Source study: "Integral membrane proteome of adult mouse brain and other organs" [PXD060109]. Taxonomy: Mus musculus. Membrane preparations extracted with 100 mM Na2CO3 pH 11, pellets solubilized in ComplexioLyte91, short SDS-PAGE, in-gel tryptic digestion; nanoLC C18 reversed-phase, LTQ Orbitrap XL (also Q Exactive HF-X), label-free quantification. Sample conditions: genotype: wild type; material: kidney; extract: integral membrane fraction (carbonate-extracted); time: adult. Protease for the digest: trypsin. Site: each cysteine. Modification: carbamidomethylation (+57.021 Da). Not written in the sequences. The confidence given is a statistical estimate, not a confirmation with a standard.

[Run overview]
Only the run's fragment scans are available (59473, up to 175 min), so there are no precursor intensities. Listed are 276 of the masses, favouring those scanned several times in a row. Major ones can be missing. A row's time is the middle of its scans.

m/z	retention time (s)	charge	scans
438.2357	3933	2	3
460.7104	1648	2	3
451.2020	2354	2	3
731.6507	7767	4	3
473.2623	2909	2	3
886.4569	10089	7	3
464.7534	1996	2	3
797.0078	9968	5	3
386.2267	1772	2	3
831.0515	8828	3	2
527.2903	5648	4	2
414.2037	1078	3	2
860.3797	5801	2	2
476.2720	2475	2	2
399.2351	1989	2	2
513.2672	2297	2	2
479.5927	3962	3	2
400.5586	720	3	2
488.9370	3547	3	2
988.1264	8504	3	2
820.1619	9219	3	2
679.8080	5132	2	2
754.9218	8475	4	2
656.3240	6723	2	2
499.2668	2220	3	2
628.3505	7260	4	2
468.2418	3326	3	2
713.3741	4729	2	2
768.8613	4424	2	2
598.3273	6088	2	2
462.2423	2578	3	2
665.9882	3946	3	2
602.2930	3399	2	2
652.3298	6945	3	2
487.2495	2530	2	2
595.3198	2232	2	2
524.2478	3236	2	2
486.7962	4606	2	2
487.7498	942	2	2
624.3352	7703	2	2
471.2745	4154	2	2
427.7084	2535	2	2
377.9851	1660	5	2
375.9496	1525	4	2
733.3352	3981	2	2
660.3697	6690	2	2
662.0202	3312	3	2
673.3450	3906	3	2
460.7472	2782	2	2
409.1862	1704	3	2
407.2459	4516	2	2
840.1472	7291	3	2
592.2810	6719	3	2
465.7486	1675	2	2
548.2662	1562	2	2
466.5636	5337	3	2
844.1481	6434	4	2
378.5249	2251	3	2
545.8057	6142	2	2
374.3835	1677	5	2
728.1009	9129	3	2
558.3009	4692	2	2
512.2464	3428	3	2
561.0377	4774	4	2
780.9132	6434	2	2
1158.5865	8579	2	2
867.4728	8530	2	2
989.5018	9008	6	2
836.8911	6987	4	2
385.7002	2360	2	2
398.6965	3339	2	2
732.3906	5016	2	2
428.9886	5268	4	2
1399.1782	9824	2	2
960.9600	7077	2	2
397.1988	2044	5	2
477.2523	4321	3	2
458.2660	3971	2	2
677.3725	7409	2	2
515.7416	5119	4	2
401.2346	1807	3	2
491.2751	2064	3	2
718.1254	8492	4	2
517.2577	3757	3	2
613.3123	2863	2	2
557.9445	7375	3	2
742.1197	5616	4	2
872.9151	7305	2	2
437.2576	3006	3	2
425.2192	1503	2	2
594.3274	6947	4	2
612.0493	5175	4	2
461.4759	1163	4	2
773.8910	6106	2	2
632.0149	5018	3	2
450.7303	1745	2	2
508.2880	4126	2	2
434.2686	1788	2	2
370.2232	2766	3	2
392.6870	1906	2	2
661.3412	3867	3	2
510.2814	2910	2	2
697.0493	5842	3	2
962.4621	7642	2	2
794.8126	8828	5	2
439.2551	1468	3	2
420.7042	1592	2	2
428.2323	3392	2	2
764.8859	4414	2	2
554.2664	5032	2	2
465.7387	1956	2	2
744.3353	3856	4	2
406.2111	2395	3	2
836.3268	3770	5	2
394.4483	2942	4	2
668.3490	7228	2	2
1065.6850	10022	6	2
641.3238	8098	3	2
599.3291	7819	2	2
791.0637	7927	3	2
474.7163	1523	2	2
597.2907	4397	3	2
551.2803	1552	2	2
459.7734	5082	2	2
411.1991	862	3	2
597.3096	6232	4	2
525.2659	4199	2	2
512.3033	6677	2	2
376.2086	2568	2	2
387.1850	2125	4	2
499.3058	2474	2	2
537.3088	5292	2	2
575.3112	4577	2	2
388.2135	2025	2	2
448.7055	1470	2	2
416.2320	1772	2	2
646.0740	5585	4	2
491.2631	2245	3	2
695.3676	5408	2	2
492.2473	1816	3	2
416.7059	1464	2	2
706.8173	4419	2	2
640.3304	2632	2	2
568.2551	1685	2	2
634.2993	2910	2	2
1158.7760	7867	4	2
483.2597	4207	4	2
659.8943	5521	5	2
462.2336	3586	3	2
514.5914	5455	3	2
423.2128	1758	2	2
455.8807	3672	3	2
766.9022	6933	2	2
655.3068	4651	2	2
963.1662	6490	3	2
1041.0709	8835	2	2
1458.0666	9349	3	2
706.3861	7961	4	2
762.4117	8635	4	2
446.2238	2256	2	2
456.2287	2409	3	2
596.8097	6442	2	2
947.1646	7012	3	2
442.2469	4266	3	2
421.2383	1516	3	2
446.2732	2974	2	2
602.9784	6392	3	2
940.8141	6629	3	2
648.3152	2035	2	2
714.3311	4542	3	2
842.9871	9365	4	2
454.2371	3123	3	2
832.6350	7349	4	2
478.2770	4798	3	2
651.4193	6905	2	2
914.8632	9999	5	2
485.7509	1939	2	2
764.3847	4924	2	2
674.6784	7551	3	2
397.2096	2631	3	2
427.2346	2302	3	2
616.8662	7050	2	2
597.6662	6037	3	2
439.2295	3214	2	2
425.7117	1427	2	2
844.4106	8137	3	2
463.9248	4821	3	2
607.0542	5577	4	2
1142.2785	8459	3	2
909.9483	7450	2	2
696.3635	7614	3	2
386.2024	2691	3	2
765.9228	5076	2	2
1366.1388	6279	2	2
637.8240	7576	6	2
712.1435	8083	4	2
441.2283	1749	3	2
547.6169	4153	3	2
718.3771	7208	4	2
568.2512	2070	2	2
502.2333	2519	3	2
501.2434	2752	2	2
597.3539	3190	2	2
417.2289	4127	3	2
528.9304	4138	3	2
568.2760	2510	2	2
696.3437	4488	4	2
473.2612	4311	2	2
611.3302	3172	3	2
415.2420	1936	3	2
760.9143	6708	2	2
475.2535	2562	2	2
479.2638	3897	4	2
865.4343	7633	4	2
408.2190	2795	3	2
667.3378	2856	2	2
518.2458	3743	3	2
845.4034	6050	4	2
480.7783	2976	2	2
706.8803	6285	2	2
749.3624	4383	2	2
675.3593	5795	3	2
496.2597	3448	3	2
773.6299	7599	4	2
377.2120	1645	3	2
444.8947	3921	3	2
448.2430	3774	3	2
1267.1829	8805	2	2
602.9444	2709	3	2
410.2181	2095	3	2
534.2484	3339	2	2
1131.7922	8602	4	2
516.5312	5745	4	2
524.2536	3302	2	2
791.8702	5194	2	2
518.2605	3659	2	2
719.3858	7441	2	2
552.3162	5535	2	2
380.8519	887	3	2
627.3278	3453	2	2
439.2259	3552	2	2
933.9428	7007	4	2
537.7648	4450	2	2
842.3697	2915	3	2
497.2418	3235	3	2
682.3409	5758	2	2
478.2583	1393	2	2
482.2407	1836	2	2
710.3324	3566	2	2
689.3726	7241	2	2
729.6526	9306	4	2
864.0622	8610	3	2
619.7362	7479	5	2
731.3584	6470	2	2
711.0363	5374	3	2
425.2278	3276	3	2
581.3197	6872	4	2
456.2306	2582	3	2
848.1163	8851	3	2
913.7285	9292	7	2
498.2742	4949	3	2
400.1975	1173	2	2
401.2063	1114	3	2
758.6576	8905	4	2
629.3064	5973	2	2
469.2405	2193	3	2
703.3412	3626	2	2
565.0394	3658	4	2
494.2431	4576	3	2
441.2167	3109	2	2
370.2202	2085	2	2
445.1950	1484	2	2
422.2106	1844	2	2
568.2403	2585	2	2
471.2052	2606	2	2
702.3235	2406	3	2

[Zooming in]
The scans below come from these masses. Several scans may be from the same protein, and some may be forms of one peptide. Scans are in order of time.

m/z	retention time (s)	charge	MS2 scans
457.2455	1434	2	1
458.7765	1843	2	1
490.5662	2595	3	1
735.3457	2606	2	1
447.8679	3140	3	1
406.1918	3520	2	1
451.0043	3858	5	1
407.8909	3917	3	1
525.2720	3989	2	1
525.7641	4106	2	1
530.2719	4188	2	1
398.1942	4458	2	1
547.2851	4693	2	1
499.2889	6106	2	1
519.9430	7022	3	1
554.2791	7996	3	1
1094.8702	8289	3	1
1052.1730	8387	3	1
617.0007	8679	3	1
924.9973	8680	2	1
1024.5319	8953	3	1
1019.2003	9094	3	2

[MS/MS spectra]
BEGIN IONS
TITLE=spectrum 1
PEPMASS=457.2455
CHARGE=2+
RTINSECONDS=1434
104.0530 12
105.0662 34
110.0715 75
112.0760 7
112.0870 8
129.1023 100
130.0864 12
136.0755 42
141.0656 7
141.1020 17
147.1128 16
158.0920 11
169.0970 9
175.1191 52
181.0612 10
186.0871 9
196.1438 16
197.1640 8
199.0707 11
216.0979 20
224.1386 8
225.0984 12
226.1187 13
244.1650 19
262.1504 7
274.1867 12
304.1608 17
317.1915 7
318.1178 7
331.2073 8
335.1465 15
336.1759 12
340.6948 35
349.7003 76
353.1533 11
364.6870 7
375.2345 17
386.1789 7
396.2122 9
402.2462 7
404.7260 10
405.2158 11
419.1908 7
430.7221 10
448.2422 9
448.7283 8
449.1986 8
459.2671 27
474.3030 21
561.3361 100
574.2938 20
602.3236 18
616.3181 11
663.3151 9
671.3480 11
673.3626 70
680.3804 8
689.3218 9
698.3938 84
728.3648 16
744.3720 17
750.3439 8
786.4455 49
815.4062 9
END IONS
Matched peaks:
y1	175.1191
y2	262.1504
y3	375.2345
y4	474.3030
y5	561.3361
y6	698.3938
y6++	349.7003
b2	216.0979
b3	353.1533
y1-NH3	158.0920
y6-H2O	680.3804
y6-H2O++	340.6948
y7-H2O++	404.7260
y7-NH3++	405.2158
b2-NH3	199.0707
b3-H2O	335.1465
parent-H2O++	448.2422
parent-NH3++	448.7283
internal HS	225.0984
immonium H	110.0715
immonium R-NH3	112.0870
Rank 1: SQHSVLSR (firm, 99%)
Protein: Syntaxin-3 (Stx3, Q64704)
Probable co-eluting peptide: ANGPDGAVGR (2+), giving b2 186.0871, y3 331.2073, y4 402.2462, y5 459.2671, y6 574.2938, y7 671.3480, y8 728.3648

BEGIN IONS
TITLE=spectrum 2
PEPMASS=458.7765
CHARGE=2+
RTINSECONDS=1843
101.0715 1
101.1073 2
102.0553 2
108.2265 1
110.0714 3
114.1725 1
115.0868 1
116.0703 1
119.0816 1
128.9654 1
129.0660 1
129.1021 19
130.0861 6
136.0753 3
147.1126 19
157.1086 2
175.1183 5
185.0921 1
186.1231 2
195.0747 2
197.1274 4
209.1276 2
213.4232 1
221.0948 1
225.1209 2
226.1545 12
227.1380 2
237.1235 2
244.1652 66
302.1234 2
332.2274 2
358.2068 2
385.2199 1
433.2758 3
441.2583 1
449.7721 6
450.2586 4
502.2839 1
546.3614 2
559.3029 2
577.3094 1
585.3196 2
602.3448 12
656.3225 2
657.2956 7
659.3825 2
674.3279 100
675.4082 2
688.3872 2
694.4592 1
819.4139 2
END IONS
Matched peaks:
y1	147.1126
y3	332.2274
y4	433.2758
y5	546.3614
y6	675.4082
b5	585.3196
y1-H2O	129.1021
y1-NH3	130.0861
b2-NH3	225.1209
a1	101.0715
parent-H2O++	449.7721
parent-NH3++	450.2586
immonium K	101.1073
immonium E	102.0553
Rank 1: QLEITGKK (firm, 98%)
Protein: Syntaxin-3 (Stx3, Q64704)

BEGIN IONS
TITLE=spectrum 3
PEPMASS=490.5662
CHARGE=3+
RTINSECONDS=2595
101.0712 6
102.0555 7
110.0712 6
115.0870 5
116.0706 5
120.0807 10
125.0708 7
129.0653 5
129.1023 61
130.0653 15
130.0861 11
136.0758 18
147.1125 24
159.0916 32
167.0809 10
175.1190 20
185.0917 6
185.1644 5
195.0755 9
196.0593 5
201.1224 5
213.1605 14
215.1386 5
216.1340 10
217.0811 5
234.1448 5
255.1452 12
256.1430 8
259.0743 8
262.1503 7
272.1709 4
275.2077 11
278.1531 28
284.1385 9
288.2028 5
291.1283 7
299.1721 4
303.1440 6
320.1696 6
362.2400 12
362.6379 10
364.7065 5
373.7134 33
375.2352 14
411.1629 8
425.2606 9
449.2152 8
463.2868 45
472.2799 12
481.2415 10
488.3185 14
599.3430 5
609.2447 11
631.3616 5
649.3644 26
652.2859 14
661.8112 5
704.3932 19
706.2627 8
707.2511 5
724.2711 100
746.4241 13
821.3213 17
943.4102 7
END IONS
Matched peaks:
y1	147.1125
y2	275.2077
y3	362.2400
y4	463.2868
y5	649.3644
y6	746.4241
y6++	373.7134
b2	320.1696
b3	449.2152
b4	609.2447
b5	724.2711
b5++	362.6379
b6	821.3213
b6++	411.1629
y1-H2O	129.1023
y1-NH3	130.0861
y5-H2O	631.3616
y6-H2O++	364.7065
b2-NH3	303.1440
b5-H2O	706.2627
b5-NH3	707.2511
internal SK	216.1340
internal PW-CO	256.1430
internal PW	284.1385
immonium E	102.0555
immonium Y	136.0758
immonium W	159.0916
Rank 1: YRECDPWTSKK (firm, 99%)
Protein: Sodium-coupled monocarboxylate transporter 1 (Slc5a8, Q8BYF6)

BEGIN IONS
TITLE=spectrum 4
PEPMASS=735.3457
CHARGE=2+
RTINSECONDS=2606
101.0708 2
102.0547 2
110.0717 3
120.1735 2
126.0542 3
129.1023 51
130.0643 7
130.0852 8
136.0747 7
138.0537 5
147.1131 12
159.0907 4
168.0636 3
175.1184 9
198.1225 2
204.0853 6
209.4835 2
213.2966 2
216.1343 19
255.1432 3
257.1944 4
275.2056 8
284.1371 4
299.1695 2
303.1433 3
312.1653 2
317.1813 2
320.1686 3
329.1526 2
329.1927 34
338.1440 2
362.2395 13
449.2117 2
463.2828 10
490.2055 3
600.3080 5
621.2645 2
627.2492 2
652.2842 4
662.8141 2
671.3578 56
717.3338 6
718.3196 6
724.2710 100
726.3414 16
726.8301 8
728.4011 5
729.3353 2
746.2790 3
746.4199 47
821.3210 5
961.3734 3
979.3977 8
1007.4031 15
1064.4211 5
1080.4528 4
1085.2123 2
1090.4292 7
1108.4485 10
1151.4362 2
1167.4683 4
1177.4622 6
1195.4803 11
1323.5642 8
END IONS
Same neutral mass as scan 3, at another charge and at about the same time. Recurring here: that scan's b3, b5, b6, y1, y2, y3, y4 and y6.
Matched peaks:
y1	147.1131
y2	275.2056
y3	362.2395
y4	463.2828
y6	746.4199
b2	320.1686
b3	449.2117
b5	724.2710
b6	821.3210
b7	1007.4031
b8	1108.4485
b9	1195.4803
b10	1323.5642
y1-H2O	129.1023
y1-NH3	130.0852
y2-H2O	257.1944
y6-H2O	728.4011
b2-NH3	303.1433
b8-H2O	1090.4292
b9-H2O	1177.4622
a8	1080.4528
parent-H2O++	726.3414
parent-NH3++	726.8301
internal SK-H2O	198.1225
internal SK	216.1343
internal PW	284.1371
internal TSK-H2O	299.1695
internal TSK	317.1813
internal PWTSK	600.3080
immonium E	102.0547
immonium Y	136.0747
immonium W	159.0907
Rank 1: YRECDPWTSKK (firm, 99%)
Protein: Sodium-coupled monocarboxylate transporter 1 (Slc5a8, Q8BYF6)

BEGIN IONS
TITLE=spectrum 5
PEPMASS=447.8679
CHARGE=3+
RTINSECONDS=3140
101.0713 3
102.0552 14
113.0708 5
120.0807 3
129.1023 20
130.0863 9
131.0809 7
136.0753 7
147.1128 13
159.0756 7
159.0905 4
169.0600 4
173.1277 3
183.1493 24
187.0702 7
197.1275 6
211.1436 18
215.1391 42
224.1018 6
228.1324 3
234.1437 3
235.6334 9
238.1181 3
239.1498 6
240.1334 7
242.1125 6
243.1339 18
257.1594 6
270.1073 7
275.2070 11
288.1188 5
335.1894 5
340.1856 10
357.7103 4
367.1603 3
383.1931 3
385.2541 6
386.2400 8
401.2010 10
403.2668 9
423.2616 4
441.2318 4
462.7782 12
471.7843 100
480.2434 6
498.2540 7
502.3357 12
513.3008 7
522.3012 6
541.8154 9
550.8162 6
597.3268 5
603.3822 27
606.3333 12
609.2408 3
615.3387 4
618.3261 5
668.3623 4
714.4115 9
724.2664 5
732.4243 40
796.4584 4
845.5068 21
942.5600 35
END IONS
Relative to scan 3, the neutral mass is about 128.09 Da lighter. Shared peaks include that scan's b4, b5 and y1. Shifted by that mass: scan 3's y3 to 234.1437 (y2 here), y4 to 335.1894 (y3 here), y6 to 618.3261 (y5 here).
Matched peaks:
y1	147.1128
y2	234.1437
y3	335.1894
y5	618.3261
b4	609.2408
b5	724.2664
y1-H2O	129.1023
y1-NH3	130.0863
immonium E	102.0552
immonium Y	136.0753
immonium W	159.0905
Rank 1: YRECDPWTSK (good, 90%)
Protein: Sodium-coupled monocarboxylate transporter 1 (Slc5a8, Q8BYF6)
Probable co-eluting peptide: IEGTPLETVQKK (3+), giving b2 243.1339, y2 275.2070, b4 401.2010, y3 403.2668, b5 498.2540, y4 502.3357, y5 603.3822, y6 732.4243, y7 845.5068, y8 942.5600

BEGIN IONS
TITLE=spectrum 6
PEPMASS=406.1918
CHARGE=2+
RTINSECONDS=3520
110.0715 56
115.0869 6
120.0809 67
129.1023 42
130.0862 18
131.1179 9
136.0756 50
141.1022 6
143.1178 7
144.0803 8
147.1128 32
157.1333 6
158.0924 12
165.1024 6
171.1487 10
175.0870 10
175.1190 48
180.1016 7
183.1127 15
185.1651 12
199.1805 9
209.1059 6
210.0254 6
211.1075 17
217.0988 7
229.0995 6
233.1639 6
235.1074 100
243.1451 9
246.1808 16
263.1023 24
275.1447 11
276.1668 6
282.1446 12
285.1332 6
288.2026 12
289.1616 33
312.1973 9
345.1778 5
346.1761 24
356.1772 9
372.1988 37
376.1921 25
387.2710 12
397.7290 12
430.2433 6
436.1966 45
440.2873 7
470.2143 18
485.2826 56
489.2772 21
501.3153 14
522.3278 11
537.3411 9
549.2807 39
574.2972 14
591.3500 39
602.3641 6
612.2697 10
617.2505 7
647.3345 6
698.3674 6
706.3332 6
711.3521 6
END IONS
Matched peaks:
y1	175.1190
y3	289.1616
y4	436.1966
y5	549.2807
y5++	275.1447
b2	263.1023
y1-NH3	158.0924
y4-CH4SO	372.1988
y5-CH4SO	485.2826
y5-CH4SO++	243.1451
a2	235.1074
immonium F	120.0809
Rank 1: DFLM(+15.99)GGR (good, 95%)
Protein: Sodium-coupled monocarboxylate transporter 1 (Slc5a8, Q8BYF6)
Probable co-eluting peptide: HAFNM(+15.99)LISNR (3+), giving y3 376.1921, b4 470.2143, y4 489.2772, y5 602.3641, b5 617.2505

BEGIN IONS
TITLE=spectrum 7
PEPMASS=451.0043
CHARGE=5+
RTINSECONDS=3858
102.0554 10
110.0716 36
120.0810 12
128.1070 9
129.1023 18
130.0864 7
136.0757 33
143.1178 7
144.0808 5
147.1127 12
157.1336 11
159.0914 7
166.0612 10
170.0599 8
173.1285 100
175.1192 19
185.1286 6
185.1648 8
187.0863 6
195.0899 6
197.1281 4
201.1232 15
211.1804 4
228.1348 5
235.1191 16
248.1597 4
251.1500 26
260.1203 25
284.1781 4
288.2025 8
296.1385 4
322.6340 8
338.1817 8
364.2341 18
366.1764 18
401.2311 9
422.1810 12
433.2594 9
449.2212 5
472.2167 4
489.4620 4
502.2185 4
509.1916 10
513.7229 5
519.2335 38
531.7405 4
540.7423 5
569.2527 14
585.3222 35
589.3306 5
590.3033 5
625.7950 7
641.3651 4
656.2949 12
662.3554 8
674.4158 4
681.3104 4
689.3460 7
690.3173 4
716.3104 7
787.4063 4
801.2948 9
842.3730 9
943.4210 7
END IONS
Matched peaks:
y1	175.1192
y3	422.1810
y4	519.2335
y4++	260.1203
y5	656.2949
y6	842.3730
y7	943.4210
y7++	472.2167
y8++	540.7423
y9++	569.2527
y10++	625.7950
y11++	690.3173
b2	201.1232
y8-H2O++	531.7405
y11-H2O++	681.3104
a2	173.1285
internal PH	235.1191
internal PHNC	509.1916
internal PHNCYE	801.2948
immonium E	102.0554
immonium H	110.0716
immonium Y	136.0757
immonium W	159.0914
Rank 1: SIPHNCYEIGHTWHPSCR (firm, 99%)
Protein: Transmembrane protein 135 (Tmem135, Q9CYV5)

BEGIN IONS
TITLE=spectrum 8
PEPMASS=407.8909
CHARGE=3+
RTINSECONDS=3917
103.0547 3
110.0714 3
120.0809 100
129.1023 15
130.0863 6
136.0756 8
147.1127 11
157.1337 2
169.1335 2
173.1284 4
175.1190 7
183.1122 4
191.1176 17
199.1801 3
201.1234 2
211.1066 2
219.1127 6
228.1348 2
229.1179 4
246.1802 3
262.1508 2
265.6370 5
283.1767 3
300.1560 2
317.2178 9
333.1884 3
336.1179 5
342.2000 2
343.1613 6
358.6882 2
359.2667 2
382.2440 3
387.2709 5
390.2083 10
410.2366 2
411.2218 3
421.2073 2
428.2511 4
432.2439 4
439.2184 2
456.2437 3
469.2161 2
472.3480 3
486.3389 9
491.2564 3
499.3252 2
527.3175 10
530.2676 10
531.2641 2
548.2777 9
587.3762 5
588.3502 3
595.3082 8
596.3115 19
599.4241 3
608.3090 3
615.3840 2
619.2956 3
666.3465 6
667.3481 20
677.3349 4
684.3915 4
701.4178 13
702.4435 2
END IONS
Matched peaks:
y1	175.1190
y2	262.1508
y3	333.1884
y4	390.2083
y5	491.2564
y6	548.2777
b4	428.2511
b5	527.3175
y6-H2O	530.2676
y6-H2O++	265.6370
y7-H2O	677.3349
b2-NH3	183.1122
b4-H2O	410.2366
b4-NH3	411.2218
a5	499.3252
internal LD-CO	201.1234
internal LD	229.1179
internal ALD	300.1560
immonium F	120.0809
Rank 1: KALDVFGTGASR (firm, 99%)
Protein: Transmembrane protein 135 (Tmem135, Q9CYV5)
Probable co-eluting peptide: FAYDGLK (2+), giving y1 147.1127, b2 219.1127, y3 317.2178, y4 432.2439, y5 595.3082, y6 666.3465

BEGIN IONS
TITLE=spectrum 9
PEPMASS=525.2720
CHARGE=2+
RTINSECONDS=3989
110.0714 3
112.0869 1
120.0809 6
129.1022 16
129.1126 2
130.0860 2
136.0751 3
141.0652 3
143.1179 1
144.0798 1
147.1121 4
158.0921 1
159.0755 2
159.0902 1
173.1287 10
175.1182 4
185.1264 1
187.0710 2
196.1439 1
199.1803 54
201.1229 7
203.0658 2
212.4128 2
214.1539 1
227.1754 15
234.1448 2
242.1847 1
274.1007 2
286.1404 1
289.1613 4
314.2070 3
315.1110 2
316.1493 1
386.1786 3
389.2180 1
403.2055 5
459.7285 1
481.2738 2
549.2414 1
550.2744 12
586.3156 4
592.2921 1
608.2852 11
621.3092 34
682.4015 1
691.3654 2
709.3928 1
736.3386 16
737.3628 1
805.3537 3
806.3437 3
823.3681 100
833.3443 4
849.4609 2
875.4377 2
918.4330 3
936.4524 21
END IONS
Matched peaks:
y1	175.1182
y3	289.1613
y4	403.2055
y5	550.2744
y6	621.3092
y7	736.3386
y8	823.3681
y9	936.4524
b2	227.1754
b3	314.2070
y1-NH3	158.0921
y4-NH3	386.1786
y8-H2O	805.3537
y8-NH3	806.3437
y9-H2O++	459.7285
a2	199.1803
internal DA-CO	159.0755
internal LS-CO	173.1287
internal DA	187.0710
internal LS	201.1229
internal SD	203.0658
internal SDA	274.1007
internal LSD	316.1493
immonium R-NH3	112.0869
immonium F	120.0809
immonium R	129.1126
Rank 1: ILSDAFNGGR (firm, 99%)
Protein: Sodium-coupled monocarboxylate transporter 1 (Slc5a8, Q8BYF6)

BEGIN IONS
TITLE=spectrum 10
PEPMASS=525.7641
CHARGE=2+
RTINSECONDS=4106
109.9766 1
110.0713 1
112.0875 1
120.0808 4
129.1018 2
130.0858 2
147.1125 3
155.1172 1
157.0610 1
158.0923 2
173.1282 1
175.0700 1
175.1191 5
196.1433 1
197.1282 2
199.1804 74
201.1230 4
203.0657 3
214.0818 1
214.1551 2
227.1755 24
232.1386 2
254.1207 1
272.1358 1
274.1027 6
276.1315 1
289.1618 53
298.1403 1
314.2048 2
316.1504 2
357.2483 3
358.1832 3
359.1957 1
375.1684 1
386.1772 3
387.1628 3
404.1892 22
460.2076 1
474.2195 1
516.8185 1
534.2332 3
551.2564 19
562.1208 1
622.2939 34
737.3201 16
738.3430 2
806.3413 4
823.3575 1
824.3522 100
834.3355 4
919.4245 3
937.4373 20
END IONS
Against scan 9, this peptide measures about 0.98 Da heavier. The peaks in common include that scan's b2, b3, y1 and y3. Shifted by that mass: scan 9's y4 to 404.1892, y5 to 551.2564, y6 to 622.2939, y7 to 737.3201, y8 to 824.3522.
Matched peaks:
y1	175.1191
y2	232.1386
y3	289.1618
y4	404.1892
y5	551.2564
y5++	276.1315
y6	622.2939
y7	737.3201
y8	824.3522
y9	937.4373
b2	227.1755
b3	314.2048
y1-NH3	158.0923
y3-NH3	272.1358
y4-H2O	386.1772
y4-NH3	387.1628
y5-NH3	534.2332
y8-H2O	806.3413
y9-H2O	919.4245
a2	199.1804
internal LS-CO	173.1282
internal SD-CO	175.0700
internal LS	201.1230
internal SD	203.0657
internal SDA	274.1027
internal LSD-H2O	298.1403
internal LSD	316.1504
immonium R-NH3	112.0875
immonium F	120.0808
Rank 1: ILSDAFN(+0.98)GGR (firm, 99%)
Protein: Sodium-coupled monocarboxylate transporter 1 (Slc5a8, Q8BYF6)

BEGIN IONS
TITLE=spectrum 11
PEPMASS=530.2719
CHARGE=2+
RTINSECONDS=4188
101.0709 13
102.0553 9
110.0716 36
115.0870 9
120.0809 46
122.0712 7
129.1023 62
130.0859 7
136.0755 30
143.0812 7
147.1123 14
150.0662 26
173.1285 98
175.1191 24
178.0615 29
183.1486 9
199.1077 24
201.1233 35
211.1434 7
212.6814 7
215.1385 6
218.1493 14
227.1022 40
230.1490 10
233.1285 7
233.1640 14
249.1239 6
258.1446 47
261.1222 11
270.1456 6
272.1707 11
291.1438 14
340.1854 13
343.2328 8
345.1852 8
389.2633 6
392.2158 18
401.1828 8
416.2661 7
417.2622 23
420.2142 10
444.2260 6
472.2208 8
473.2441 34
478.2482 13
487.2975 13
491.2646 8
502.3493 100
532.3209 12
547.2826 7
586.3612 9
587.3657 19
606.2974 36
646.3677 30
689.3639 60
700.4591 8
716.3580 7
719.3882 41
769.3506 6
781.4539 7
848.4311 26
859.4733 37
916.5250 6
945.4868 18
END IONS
Matched peaks:
y1	175.1191
y2	272.1707
y4	532.3209
y5	646.3677
y6++	392.2158
a1	102.0553
a2	249.1239
immonium H	110.0716
immonium F	120.0809
Rank 1: EFHNFIPR (good, 90%)
Protein: Transmembrane protein 135 (Tmem135, Q9CYV5)
Probable co-eluting peptide: TVGLPTAMAAK (2+), giving y1 147.1123, b2 201.1233, y2 218.1493, b3 258.1446, y5 491.2646, y7 689.3639, y9 859.4733

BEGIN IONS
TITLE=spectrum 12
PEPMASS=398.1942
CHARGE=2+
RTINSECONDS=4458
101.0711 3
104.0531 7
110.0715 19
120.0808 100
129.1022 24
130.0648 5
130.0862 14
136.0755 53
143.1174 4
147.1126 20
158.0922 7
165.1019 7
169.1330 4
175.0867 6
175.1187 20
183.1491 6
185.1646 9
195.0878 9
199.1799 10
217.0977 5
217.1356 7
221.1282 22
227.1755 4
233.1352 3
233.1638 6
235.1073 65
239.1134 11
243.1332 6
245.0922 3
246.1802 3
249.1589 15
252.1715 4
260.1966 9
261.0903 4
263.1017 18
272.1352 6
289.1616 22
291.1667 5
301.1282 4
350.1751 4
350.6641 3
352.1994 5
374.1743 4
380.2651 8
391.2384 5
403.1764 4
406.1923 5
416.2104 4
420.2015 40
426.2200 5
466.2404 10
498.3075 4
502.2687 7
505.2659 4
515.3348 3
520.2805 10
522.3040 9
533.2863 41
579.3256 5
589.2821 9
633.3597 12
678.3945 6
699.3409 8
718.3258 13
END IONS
Relative to scan 6, the neutral mass is about 16.00 Da lighter. Recurring here: that scan's b2, y1 and y3. Moved by the same mass: that scan's y4 to 420.2015, y5 to 533.2863.
Matched peaks:
y1	175.1187
y3	289.1616
y4	420.2015
y5	533.2863
b2	263.1017
y1-NH3	158.0922
y3-NH3	272.1352
y4-NH3	403.1764
b2-H2O	245.0922
a2	235.1073
immonium M	104.0531
immonium F	120.0808
Rank 1: DFLMGGR (good, 95%)
Protein: Sodium-coupled monocarboxylate transporter 1 (Slc5a8, Q8BYF6)

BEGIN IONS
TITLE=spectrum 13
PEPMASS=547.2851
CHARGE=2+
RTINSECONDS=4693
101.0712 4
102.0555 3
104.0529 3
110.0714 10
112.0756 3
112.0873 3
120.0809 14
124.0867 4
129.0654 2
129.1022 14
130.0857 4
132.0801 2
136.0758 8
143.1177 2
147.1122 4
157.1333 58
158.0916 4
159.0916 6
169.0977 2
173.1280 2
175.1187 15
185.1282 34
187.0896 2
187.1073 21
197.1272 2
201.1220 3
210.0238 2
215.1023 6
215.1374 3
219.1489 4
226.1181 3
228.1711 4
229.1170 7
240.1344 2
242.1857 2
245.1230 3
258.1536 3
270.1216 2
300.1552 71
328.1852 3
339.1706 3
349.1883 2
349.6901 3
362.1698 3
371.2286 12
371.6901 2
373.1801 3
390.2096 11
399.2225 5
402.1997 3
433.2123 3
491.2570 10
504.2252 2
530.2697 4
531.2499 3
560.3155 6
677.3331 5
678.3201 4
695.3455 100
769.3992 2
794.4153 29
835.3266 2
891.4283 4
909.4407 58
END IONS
Against scan 8, the neutral mass is about 128.10 Da lighter. Shared peaks include scan 8's y1, y4 and y5. Moved by the same mass: scan 8's b4 to 300.1552 (b3 here), b5 to 399.2225 (b4 here).
Matched peaks:
y1	175.1187
y4	390.2096
y5	491.2570
y7	695.3455
y8	794.4153
y9	909.4407
b2	185.1282
b3	300.1552
b4	399.2225
y1-NH3	158.0916
y2-NH3	245.1230
y4-NH3	373.1801
y6-H2O	530.2697
y6-NH3	531.2499
y7-H2O	677.3331
y7-NH3	678.3201
y7-H2O++	339.1706
y9-H2O	891.4283
a2	157.1333
a4	371.2286
internal GA-CO	101.0712
internal GA	129.0654
internal DV-CO	187.1073
internal LD-CO	201.1220
internal DV	215.1023
internal LD	229.1170
internal LDV	328.1852
internal DVF	362.1698
immonium R-NH3	112.0873
immonium F	120.0809
Rank 1: ALDVFGTGASR (firm, 99%)
Protein: Transmembrane protein 135 (Tmem135, Q9CYV5)

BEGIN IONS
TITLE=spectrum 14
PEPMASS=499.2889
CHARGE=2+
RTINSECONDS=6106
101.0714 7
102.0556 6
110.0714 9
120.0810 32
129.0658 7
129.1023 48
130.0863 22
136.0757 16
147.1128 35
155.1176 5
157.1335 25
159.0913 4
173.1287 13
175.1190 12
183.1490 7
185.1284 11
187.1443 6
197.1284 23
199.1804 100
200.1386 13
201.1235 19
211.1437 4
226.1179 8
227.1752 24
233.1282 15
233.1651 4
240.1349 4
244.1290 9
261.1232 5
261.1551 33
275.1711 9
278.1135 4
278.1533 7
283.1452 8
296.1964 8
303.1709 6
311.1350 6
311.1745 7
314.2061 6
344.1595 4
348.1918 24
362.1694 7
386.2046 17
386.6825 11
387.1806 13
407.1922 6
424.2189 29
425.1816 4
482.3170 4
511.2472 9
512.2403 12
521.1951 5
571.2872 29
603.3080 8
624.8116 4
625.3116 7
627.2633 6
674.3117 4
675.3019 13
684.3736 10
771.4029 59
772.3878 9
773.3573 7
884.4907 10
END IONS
Matched peaks:
y1	147.1128
y2	261.1551
y3	424.2189
y4	571.2872
y5	684.3736
y6	771.4029
y6++	386.2046
y7	884.4907
b2	227.1752
b3	314.2061
y1-H2O	129.1023
y1-NH3	130.0863
y2-NH3	244.1290
y3-NH3	407.1922
b3-H2O	296.1964
a2	199.1804
internal LS-CO	173.1287
internal LS	201.1235
internal YN	278.1135
internal SLF	348.1918
internal FYN	425.1816
immonium F	120.0810
immonium Y	136.0757
Rank 1: LLSLFYNK (firm, 99%)
Protein: Transmembrane protein 135 (Tmem135, Q9CYV5)

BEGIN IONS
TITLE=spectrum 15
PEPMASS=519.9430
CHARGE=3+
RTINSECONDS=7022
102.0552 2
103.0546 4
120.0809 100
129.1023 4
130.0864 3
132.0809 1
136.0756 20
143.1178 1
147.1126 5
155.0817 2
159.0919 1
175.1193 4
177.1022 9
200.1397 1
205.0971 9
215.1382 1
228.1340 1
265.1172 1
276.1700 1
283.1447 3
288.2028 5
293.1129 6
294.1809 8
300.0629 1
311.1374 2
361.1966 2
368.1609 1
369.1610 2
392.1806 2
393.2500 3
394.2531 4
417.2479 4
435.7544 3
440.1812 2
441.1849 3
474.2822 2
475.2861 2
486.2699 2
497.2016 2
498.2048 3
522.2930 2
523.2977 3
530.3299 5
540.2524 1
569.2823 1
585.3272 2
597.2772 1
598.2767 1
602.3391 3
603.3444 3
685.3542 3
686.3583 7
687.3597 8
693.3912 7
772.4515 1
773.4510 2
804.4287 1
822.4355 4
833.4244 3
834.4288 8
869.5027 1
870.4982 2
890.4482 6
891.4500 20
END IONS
Matched peaks:
y1	175.1193
y2	288.2028
y3	417.2479
y4	530.3299
y5	693.3912
y6	822.4355
y6-H2O	804.4287
y11-H2O++	685.3542
a2	143.1178
immonium E	102.0552
immonium Y	136.0756
Rank 1: LGITSTYEYLELR (firm, 99%)
Protein: Sodium-coupled monocarboxylate transporter 1 (Slc5a8, Q8BYF6)

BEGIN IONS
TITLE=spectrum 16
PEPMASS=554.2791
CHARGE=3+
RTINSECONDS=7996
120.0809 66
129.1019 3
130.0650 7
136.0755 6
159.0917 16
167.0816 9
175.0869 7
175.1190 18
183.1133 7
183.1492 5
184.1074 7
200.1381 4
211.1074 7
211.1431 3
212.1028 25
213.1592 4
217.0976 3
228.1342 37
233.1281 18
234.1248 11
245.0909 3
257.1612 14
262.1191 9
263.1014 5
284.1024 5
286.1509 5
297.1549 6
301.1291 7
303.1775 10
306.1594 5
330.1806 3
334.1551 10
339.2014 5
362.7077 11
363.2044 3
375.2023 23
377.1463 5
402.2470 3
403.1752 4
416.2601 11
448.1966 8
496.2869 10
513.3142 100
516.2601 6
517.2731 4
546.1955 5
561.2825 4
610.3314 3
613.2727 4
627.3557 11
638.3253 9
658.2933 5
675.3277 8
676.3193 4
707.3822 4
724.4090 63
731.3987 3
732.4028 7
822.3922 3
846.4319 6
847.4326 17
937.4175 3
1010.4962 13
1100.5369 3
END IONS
Matched peaks:
y1	175.1190
y2	303.1775
y3	416.2601
y4	513.3142
y4++	257.1612
y5	627.3557
y6	724.4090
y6++	362.7077
y9	1100.5369
b2	228.1342
b3	375.2023
b4	561.2825
b5	675.3277
b6	822.3922
b7	937.4175
y2-NH3	286.1509
y4-NH3	496.2869
y5-NH3	610.3314
y6-NH3	707.3822
b2-NH3	211.1074
b5-NH3	658.2933
a2	200.1381
internal PL-CO	183.1492
internal PN-CO	184.1074
internal PL	211.1431
internal PN	212.1028
internal NF-CO	234.1248
internal NF	262.1191
internal FD	263.1014
internal WN	301.1291
internal FW-CO	306.1594
internal FW	334.1551
internal PLQ	339.2014
internal NFD	377.1463
internal NFW	448.1966
immonium F	120.0809
immonium W	159.0917
Rank 1: LNFWNFDPNPLQR (firm, 99%)
Protein: Sodium-coupled monocarboxylate transporter 1 (Slc5a8, Q8BYF6)

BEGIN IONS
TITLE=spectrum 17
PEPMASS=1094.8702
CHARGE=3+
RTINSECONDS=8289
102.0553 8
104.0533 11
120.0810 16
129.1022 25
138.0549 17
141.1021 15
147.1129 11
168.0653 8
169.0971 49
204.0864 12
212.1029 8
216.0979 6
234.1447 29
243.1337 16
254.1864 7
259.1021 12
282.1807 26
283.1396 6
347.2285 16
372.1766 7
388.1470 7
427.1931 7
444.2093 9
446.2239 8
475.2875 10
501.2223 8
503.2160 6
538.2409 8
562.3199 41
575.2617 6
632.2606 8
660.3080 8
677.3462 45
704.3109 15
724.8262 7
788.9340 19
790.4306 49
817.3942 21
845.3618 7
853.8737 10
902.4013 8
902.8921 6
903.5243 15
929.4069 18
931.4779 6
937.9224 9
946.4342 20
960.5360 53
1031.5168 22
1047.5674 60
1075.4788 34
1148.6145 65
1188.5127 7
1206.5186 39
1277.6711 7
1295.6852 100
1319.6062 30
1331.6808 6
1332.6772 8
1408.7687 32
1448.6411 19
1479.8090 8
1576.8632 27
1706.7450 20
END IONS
Matched peaks:
y1	147.1129
y2	234.1447
y3	347.2285
y4	475.2875
y5	562.3199
y6	677.3462
y7	790.4306
y9	960.5360
y10	1047.5674
y11	1148.6145
y12	1295.6852
y13	1408.7687
y14	1479.8090
y15	1576.8632
y15++	788.9340
b4	446.2239
b5	575.2617
b6	704.3109
b7	817.3942
b8	946.4342
b9	1075.4788
b9++	538.2409
b10	1206.5186
b11	1319.6062
b11++	660.3080
b12	1448.6411
b12++	724.8262
b15	1706.7450
b15++	853.8737
b16++	902.4013
b17++	937.9224
y1-H2O	129.1022
y12-H2O	1277.6711
b8-NH3	929.4069
b10-H2O	1188.5127
b15-NH3++	845.3618
internal PA-CO	141.1021
internal PA	169.0971
internal NP	212.1029
internal SQ	216.0979
internal EL	243.1337
internal SGN	259.1021
internal PAI	282.1807
internal NPA	283.1396
internal EEL	372.1766
internal ESGN	388.1470
internal IDSQ	444.2093
internal EELE	501.2223
internal LEEM	503.2160
immonium E	102.0553
immonium M	104.0533
immonium F	120.0810
Rank 1: KTTDEELEEMLESGNPAIFTSGIIDSQISK (firm, 99%)
Protein: Syntaxin-3 (Stx3, Q64704)

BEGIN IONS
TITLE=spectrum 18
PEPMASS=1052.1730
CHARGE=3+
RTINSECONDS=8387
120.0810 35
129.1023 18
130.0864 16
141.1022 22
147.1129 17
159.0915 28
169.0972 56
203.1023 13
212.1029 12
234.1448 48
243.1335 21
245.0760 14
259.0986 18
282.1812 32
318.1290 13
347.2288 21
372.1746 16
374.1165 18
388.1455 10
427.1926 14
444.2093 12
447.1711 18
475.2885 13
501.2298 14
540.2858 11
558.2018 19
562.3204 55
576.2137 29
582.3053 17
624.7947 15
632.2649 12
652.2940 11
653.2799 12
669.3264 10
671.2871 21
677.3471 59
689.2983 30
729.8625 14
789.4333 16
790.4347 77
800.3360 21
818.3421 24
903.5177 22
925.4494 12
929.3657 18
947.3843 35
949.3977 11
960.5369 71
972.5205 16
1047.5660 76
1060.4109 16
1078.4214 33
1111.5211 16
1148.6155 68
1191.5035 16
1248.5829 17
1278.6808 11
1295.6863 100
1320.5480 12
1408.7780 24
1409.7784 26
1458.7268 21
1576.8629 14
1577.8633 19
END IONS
Compared with scan 17, this peptide measures about 128.09 Da lighter. Recurring here: scan 17's y6, y7, y9, y10, y11, y12, y13 and y15. Moved by the same mass: that scan's b4 to 318.1290 (b3 here), b5 to 447.1711 (b4 here), b6 to 576.2137 (b5 here), b7 to 689.2983 (b6 here), b8 to 818.3421 (b7 here).
Matched peaks:
y1	147.1129
y2	234.1448
y3	347.2288
y4	475.2885
y5	562.3204
y6	677.3471
y7	790.4347
y8	903.5177
y9	960.5369
y10	1047.5660
y11	1148.6155
y12	1295.6863
y13	1408.7780
y15	1576.8629
b2	203.1023
b3	318.1290
b4	447.1711
b5	576.2137
b6	689.2983
b7	818.3421
b8	947.3843
b9	1078.4214
b10	1191.5035
b11	1320.5480
y1-H2O	129.1023
y1-NH3	130.0864
b5-H2O	558.2018
b6-H2O	671.2871
b7-H2O	800.3360
b8-H2O	929.3657
b9-H2O	1060.4109
internal PA-CO	141.1022
internal PA	169.0972
internal NP	212.1029
internal EL	243.1335
internal DE	245.0760
internal PAI	282.1812
internal EEL	372.1746
internal DEE	374.1165
internal ESGN	388.1455
internal IDSQ	444.2093
immonium F	120.0810
y13 13C	1409.7784
y15 13C	1577.8633
Rank 1: TTDEELEEMLESGNPAIFTSGIIDSQISK (firm, 99%)
Protein: Syntaxin-3 (Stx3, Q64704)

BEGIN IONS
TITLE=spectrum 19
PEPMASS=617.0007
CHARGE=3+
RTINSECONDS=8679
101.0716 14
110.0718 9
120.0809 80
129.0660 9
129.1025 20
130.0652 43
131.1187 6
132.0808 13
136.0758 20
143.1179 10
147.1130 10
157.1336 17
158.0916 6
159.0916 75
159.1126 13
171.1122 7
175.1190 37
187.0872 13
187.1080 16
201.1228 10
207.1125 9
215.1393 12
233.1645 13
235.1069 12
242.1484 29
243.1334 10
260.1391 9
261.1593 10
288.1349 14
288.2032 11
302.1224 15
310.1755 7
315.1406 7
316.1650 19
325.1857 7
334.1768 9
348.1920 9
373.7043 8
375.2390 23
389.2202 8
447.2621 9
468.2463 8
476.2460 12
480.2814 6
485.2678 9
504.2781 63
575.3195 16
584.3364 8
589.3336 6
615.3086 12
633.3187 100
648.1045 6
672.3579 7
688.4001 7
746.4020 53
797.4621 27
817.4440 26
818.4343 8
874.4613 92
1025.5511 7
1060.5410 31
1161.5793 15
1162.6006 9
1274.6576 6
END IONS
Matched peaks:
y1	175.1190
y2	288.2032
y3	375.2390
y4	504.2781
y5	633.3187
y6	746.4020
y6++	373.7043
y7	817.4440
y8	874.4613
y9	1060.5410
y10	1161.5793
y11	1274.6576
b2	187.1080
b3	334.1768
b4	447.2621
b5	575.3195
b6	688.4001
y1-NH3	158.0916
y5-H2O	615.3086
b3-H2O	316.1650
a2	159.1126
internal GA	129.0660
internal SL	201.1228
internal SF-CO	207.1125
internal IT	215.1393
internal FL-CO	233.1645
internal SF	235.1069
internal LQ	242.1484
internal LE	243.1334
internal TW-CO	260.1391
internal FL	261.1593
internal TW	288.1349
internal SFL	348.1920
internal FLQ	389.2202
immonium Q	101.0716
immonium F	120.0809
immonium W	159.0916
Rank 1: VSFLQITWGALEESLR (firm, 99%)
Protein: Transmembrane protein 135 (Tmem135, Q9CYV5)

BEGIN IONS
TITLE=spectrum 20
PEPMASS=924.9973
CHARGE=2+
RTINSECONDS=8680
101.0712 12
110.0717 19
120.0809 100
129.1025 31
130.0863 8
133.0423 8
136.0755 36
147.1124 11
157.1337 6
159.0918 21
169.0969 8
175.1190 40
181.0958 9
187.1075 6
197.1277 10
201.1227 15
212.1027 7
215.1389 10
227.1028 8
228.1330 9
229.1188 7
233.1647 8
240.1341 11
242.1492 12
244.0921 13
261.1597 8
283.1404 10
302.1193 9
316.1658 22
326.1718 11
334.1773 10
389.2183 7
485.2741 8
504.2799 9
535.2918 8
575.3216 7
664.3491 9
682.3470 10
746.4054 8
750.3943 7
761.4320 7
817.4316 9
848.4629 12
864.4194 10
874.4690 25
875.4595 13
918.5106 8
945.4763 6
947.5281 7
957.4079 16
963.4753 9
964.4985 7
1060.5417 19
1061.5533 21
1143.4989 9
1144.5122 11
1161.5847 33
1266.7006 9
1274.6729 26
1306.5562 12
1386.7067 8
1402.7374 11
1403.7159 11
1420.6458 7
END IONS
The same neutral mass as scan 19, in a different charge state and at about the same time. Recurring here: scan 19's y1, y4, y6, y7, y8, y9, y10 and y11.
Matched peaks:
y1	175.1190
y4	504.2799
y6	746.4054
y7	817.4316
y8	874.4690
y9	1060.5417
y10	1161.5847
y11	1274.6729
y12	1402.7374
y15++	875.4595
b2	187.1075
b3	334.1773
b5	575.3216
b2-H2O	169.0969
b3-H2O	316.1658
internal IT-H2O	197.1277
internal SL	201.1227
internal IT	215.1389
internal FL-CO	233.1647
internal LQ	242.1492
internal FL	261.1597
internal FLQ	389.2183
immonium Q	101.0712
immonium F	120.0809
immonium W	159.0918
y9 13C	1061.5533
Rank 1: VSFLQITWGALEESLR (firm, 99%)
Protein: Transmembrane protein 135 (Tmem135, Q9CYV5)

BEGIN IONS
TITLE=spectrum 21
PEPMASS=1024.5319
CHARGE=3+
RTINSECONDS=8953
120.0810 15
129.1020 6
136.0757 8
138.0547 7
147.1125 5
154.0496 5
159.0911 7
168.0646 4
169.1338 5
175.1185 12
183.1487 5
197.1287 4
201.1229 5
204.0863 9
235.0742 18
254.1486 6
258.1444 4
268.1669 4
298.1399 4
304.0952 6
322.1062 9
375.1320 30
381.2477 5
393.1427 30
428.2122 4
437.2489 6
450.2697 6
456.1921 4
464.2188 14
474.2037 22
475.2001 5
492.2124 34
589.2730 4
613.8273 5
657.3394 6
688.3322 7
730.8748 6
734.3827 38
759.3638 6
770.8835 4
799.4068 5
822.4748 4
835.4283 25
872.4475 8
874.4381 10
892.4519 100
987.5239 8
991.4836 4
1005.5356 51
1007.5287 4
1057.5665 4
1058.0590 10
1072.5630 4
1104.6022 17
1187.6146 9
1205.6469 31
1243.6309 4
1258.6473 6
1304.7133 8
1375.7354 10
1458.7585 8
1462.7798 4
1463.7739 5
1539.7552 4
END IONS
Matched peaks:
y1	175.1185
y3	437.2489
y6	734.3827
y7	835.4283
y8	892.4519
y9	1005.5356
y10	1104.6022
y11	1205.6469
y12	1304.7133
y14	1462.7798
b2	235.0742
b3	322.1062
b4	393.1427
b5	492.2124
b7	688.3322
b8	759.3638
b9	872.4475
b11	1072.5630
y8-H2O	874.4381
y9-H2O	987.5239
b3-H2O	304.0952
b4-H2O	375.1320
b5-CH4SO	428.2122
b5-H2O	474.2037
a5	464.2188
internal VP-CO	169.1338
internal VP	197.1287
internal LS	201.1229
internal SAV	258.1444
internal AVP	268.1669
internal PAE	298.1399
internal PVAL	381.2477
immonium F	120.0810
immonium Y	136.0757
y14 13C	1463.7739
Rank 1: SM(+15.99)SAVPVALSLTASFMSAVTVLGTPAEVYR (firm, 99%)
Protein: Sodium-coupled monocarboxylate transporter 1 (Slc5a8, Q8BYF6)

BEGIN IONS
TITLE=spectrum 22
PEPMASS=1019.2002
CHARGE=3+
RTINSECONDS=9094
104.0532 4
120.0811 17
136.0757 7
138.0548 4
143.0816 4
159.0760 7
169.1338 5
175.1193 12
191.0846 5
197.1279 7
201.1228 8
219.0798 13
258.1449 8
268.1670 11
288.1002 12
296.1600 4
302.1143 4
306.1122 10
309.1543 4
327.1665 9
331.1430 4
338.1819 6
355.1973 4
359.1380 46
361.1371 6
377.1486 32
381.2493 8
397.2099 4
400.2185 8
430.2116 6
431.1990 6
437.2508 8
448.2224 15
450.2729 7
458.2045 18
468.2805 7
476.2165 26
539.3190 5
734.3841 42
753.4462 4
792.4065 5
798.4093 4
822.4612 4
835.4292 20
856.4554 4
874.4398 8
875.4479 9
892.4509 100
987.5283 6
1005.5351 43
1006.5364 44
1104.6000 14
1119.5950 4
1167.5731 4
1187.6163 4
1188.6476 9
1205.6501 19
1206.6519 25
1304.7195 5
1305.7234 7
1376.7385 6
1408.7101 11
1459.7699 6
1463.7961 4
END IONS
Compared with scan 21, this peptide measures about 16.00 Da lighter. The peaks in common include that scan's y3, y6, y7, y8, y9, y10, y11 and y12. Shifted by that mass: that scan's b2 to 219.0798, b3 to 306.1122, b4 to 377.1486, b5 to 476.2165, b9 to 856.4554.
Matched peaks:
y1	175.1193
y2	338.1819
y3	437.2508
y6	734.3841
y7	835.4292
y8	892.4509
y9	1005.5351
y10	1104.6000
y11	1205.6501
y12	1304.7195
b2	219.0798
b3	306.1122
b4	377.1486
b5	476.2165
b9	856.4554
y8-H2O	874.4398
y9-H2O	987.5283
b3-H2O	288.1002
b4-H2O	359.1380
b5-H2O	458.2045
a2	191.0846
a5	448.2224
internal SA	159.0760
internal VP-CO	169.1338
internal VP	197.1279
internal LS	201.1228
internal SAV	258.1449
internal AVP	268.1670
internal GTPA	327.1665
internal SAVP	355.1973
internal PVAL	381.2493
internal PAEV	397.2099
internal PVALS	468.2805
immonium M	104.0532
immonium F	120.0811
immonium Y	136.0757
y8-H2O 13C	875.4479
y9 13C	1006.5364
y11 13C	1206.6519
y12 13C	1305.7234
Rank 1: SMSAVPVALSLTASFMSAVTVLGTPAEVYR (firm, 99%)
Protein: Sodium-coupled monocarboxylate transporter 1 (Slc5a8, Q8BYF6)

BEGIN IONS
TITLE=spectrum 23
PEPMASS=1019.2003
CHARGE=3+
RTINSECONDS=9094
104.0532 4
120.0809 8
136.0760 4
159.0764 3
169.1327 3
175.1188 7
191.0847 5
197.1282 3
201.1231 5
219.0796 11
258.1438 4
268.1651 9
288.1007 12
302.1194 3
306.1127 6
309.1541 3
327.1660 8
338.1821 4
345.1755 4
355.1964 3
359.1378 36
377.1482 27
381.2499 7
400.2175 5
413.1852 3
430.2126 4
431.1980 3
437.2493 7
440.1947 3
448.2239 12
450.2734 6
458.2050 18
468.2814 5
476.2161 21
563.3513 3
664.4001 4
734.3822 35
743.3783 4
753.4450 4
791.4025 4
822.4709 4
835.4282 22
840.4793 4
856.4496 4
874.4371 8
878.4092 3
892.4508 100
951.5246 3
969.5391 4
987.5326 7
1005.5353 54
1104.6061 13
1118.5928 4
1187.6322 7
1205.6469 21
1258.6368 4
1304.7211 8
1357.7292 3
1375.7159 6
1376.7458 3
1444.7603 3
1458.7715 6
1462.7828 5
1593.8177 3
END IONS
The same precursor as scan 22 and at about the same time. Shared peaks include scan 22's y3, y6, y7, y8, y9, y10, y11 and y12.
Matched peaks:
y1	175.1188
y2	338.1821
y3	437.2493
y6	734.3822
y7	835.4282
y8	892.4508
y9	1005.5353
y10	1104.6061
y11	1205.6469
y12	1304.7211
b2	219.0796
b3	306.1127
b4	377.1482
b5	476.2161
b8	743.3783
b9	856.4496
b16	1593.8177
y8-H2O	874.4371
y9-H2O	987.5326
y11-H2O	1187.6322
y13-H2O	1357.7292
b3-H2O	288.1007
b4-H2O	359.1378
b5-H2O	458.2050
b15-H2O	1444.7603
a2	191.0847
a5	448.2239
internal SA	159.0764
internal VP-CO	169.1327
internal VP	197.1282
internal LS	201.1231
internal SAV	258.1438
internal AVP	268.1651
internal GTPA	327.1660
internal SAVP	355.1964
internal PVAL	381.2499
internal PVALS	468.2814
immonium M	104.0532
immonium F	120.0809
immonium Y	136.0760
Rank 1: SMSAVPVALSLTASFMSAVTVLGTPAEVYR (firm, 98%)
Protein: Sodium-coupled monocarboxylate transporter 1 (Slc5a8, Q8BYF6)

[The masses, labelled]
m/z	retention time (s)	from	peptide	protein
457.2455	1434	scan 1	SQHSVLSR	Stx3
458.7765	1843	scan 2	QLEITGKK	Stx3
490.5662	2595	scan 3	YRECDPWTSKK	Slc5a8
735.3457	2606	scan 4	YRECDPWTSKK	Slc5a8
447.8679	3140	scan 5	YRECDPWTSK	Slc5a8
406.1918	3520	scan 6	DFLM(+15.99)GGR	Slc5a8
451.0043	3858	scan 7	SIPHNCYEIGHTWHPSCR	Tmem135
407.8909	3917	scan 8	KALDVFGTGASR	Tmem135
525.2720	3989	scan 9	ILSDAFNGGR	Slc5a8
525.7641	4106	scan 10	ILSDAFN(+0.98)GGR	Slc5a8
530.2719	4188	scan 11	EFHNFIPR	Tmem135
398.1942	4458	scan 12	DFLMGGR	Slc5a8
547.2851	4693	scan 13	ALDVFGTGASR	Tmem135
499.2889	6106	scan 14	LLSLFYNK	Tmem135
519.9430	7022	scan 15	LGITSTYEYLELR	Slc5a8
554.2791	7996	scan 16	LNFWNFDPNPLQR	Slc5a8
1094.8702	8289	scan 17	KTTDEELEEMLESGNPAIFTSGIIDSQISK	Stx3
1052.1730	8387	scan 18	TTDEELEEMLESGNPAIFTSGIIDSQISK	Stx3
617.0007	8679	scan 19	VSFLQITWGALEESLR	Tmem135
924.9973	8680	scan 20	VSFLQITWGALEESLR	Tmem135
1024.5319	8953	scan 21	SM(+15.99)SAVPVALSLTASFMSAVTVLGTPAEVYR	Slc5a8
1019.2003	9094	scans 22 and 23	SMSAVPVALSLTASFMSAVTVLGTPAEVYR	Slc5a8

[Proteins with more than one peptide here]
- Scans 1, 2, 17 and 18: 4 peptides of Syntaxin-3 (Stx3, Q64704). These scans cover residues 118-125 and 152-188 of its 289 residues.
- Scans 3, 4, 5, 6, 9, 10, 12, 15, 16, 21, 22 and 23: 7 peptides of Sodium-coupled monocarboxylate transporter 1 (Slc5a8, Q8BYF6). These scans cover residues 44-80, 110-122, 217-239 and 305-315 of its 611 residues.
- Scans 7, 8, 11, 13, 14, 19 and 20: 6 peptides of Transmembrane protein 135 (Tmem135, Q9CYV5). These scans cover residues 7-40, 288-295 and 422-441 of its 458 residues.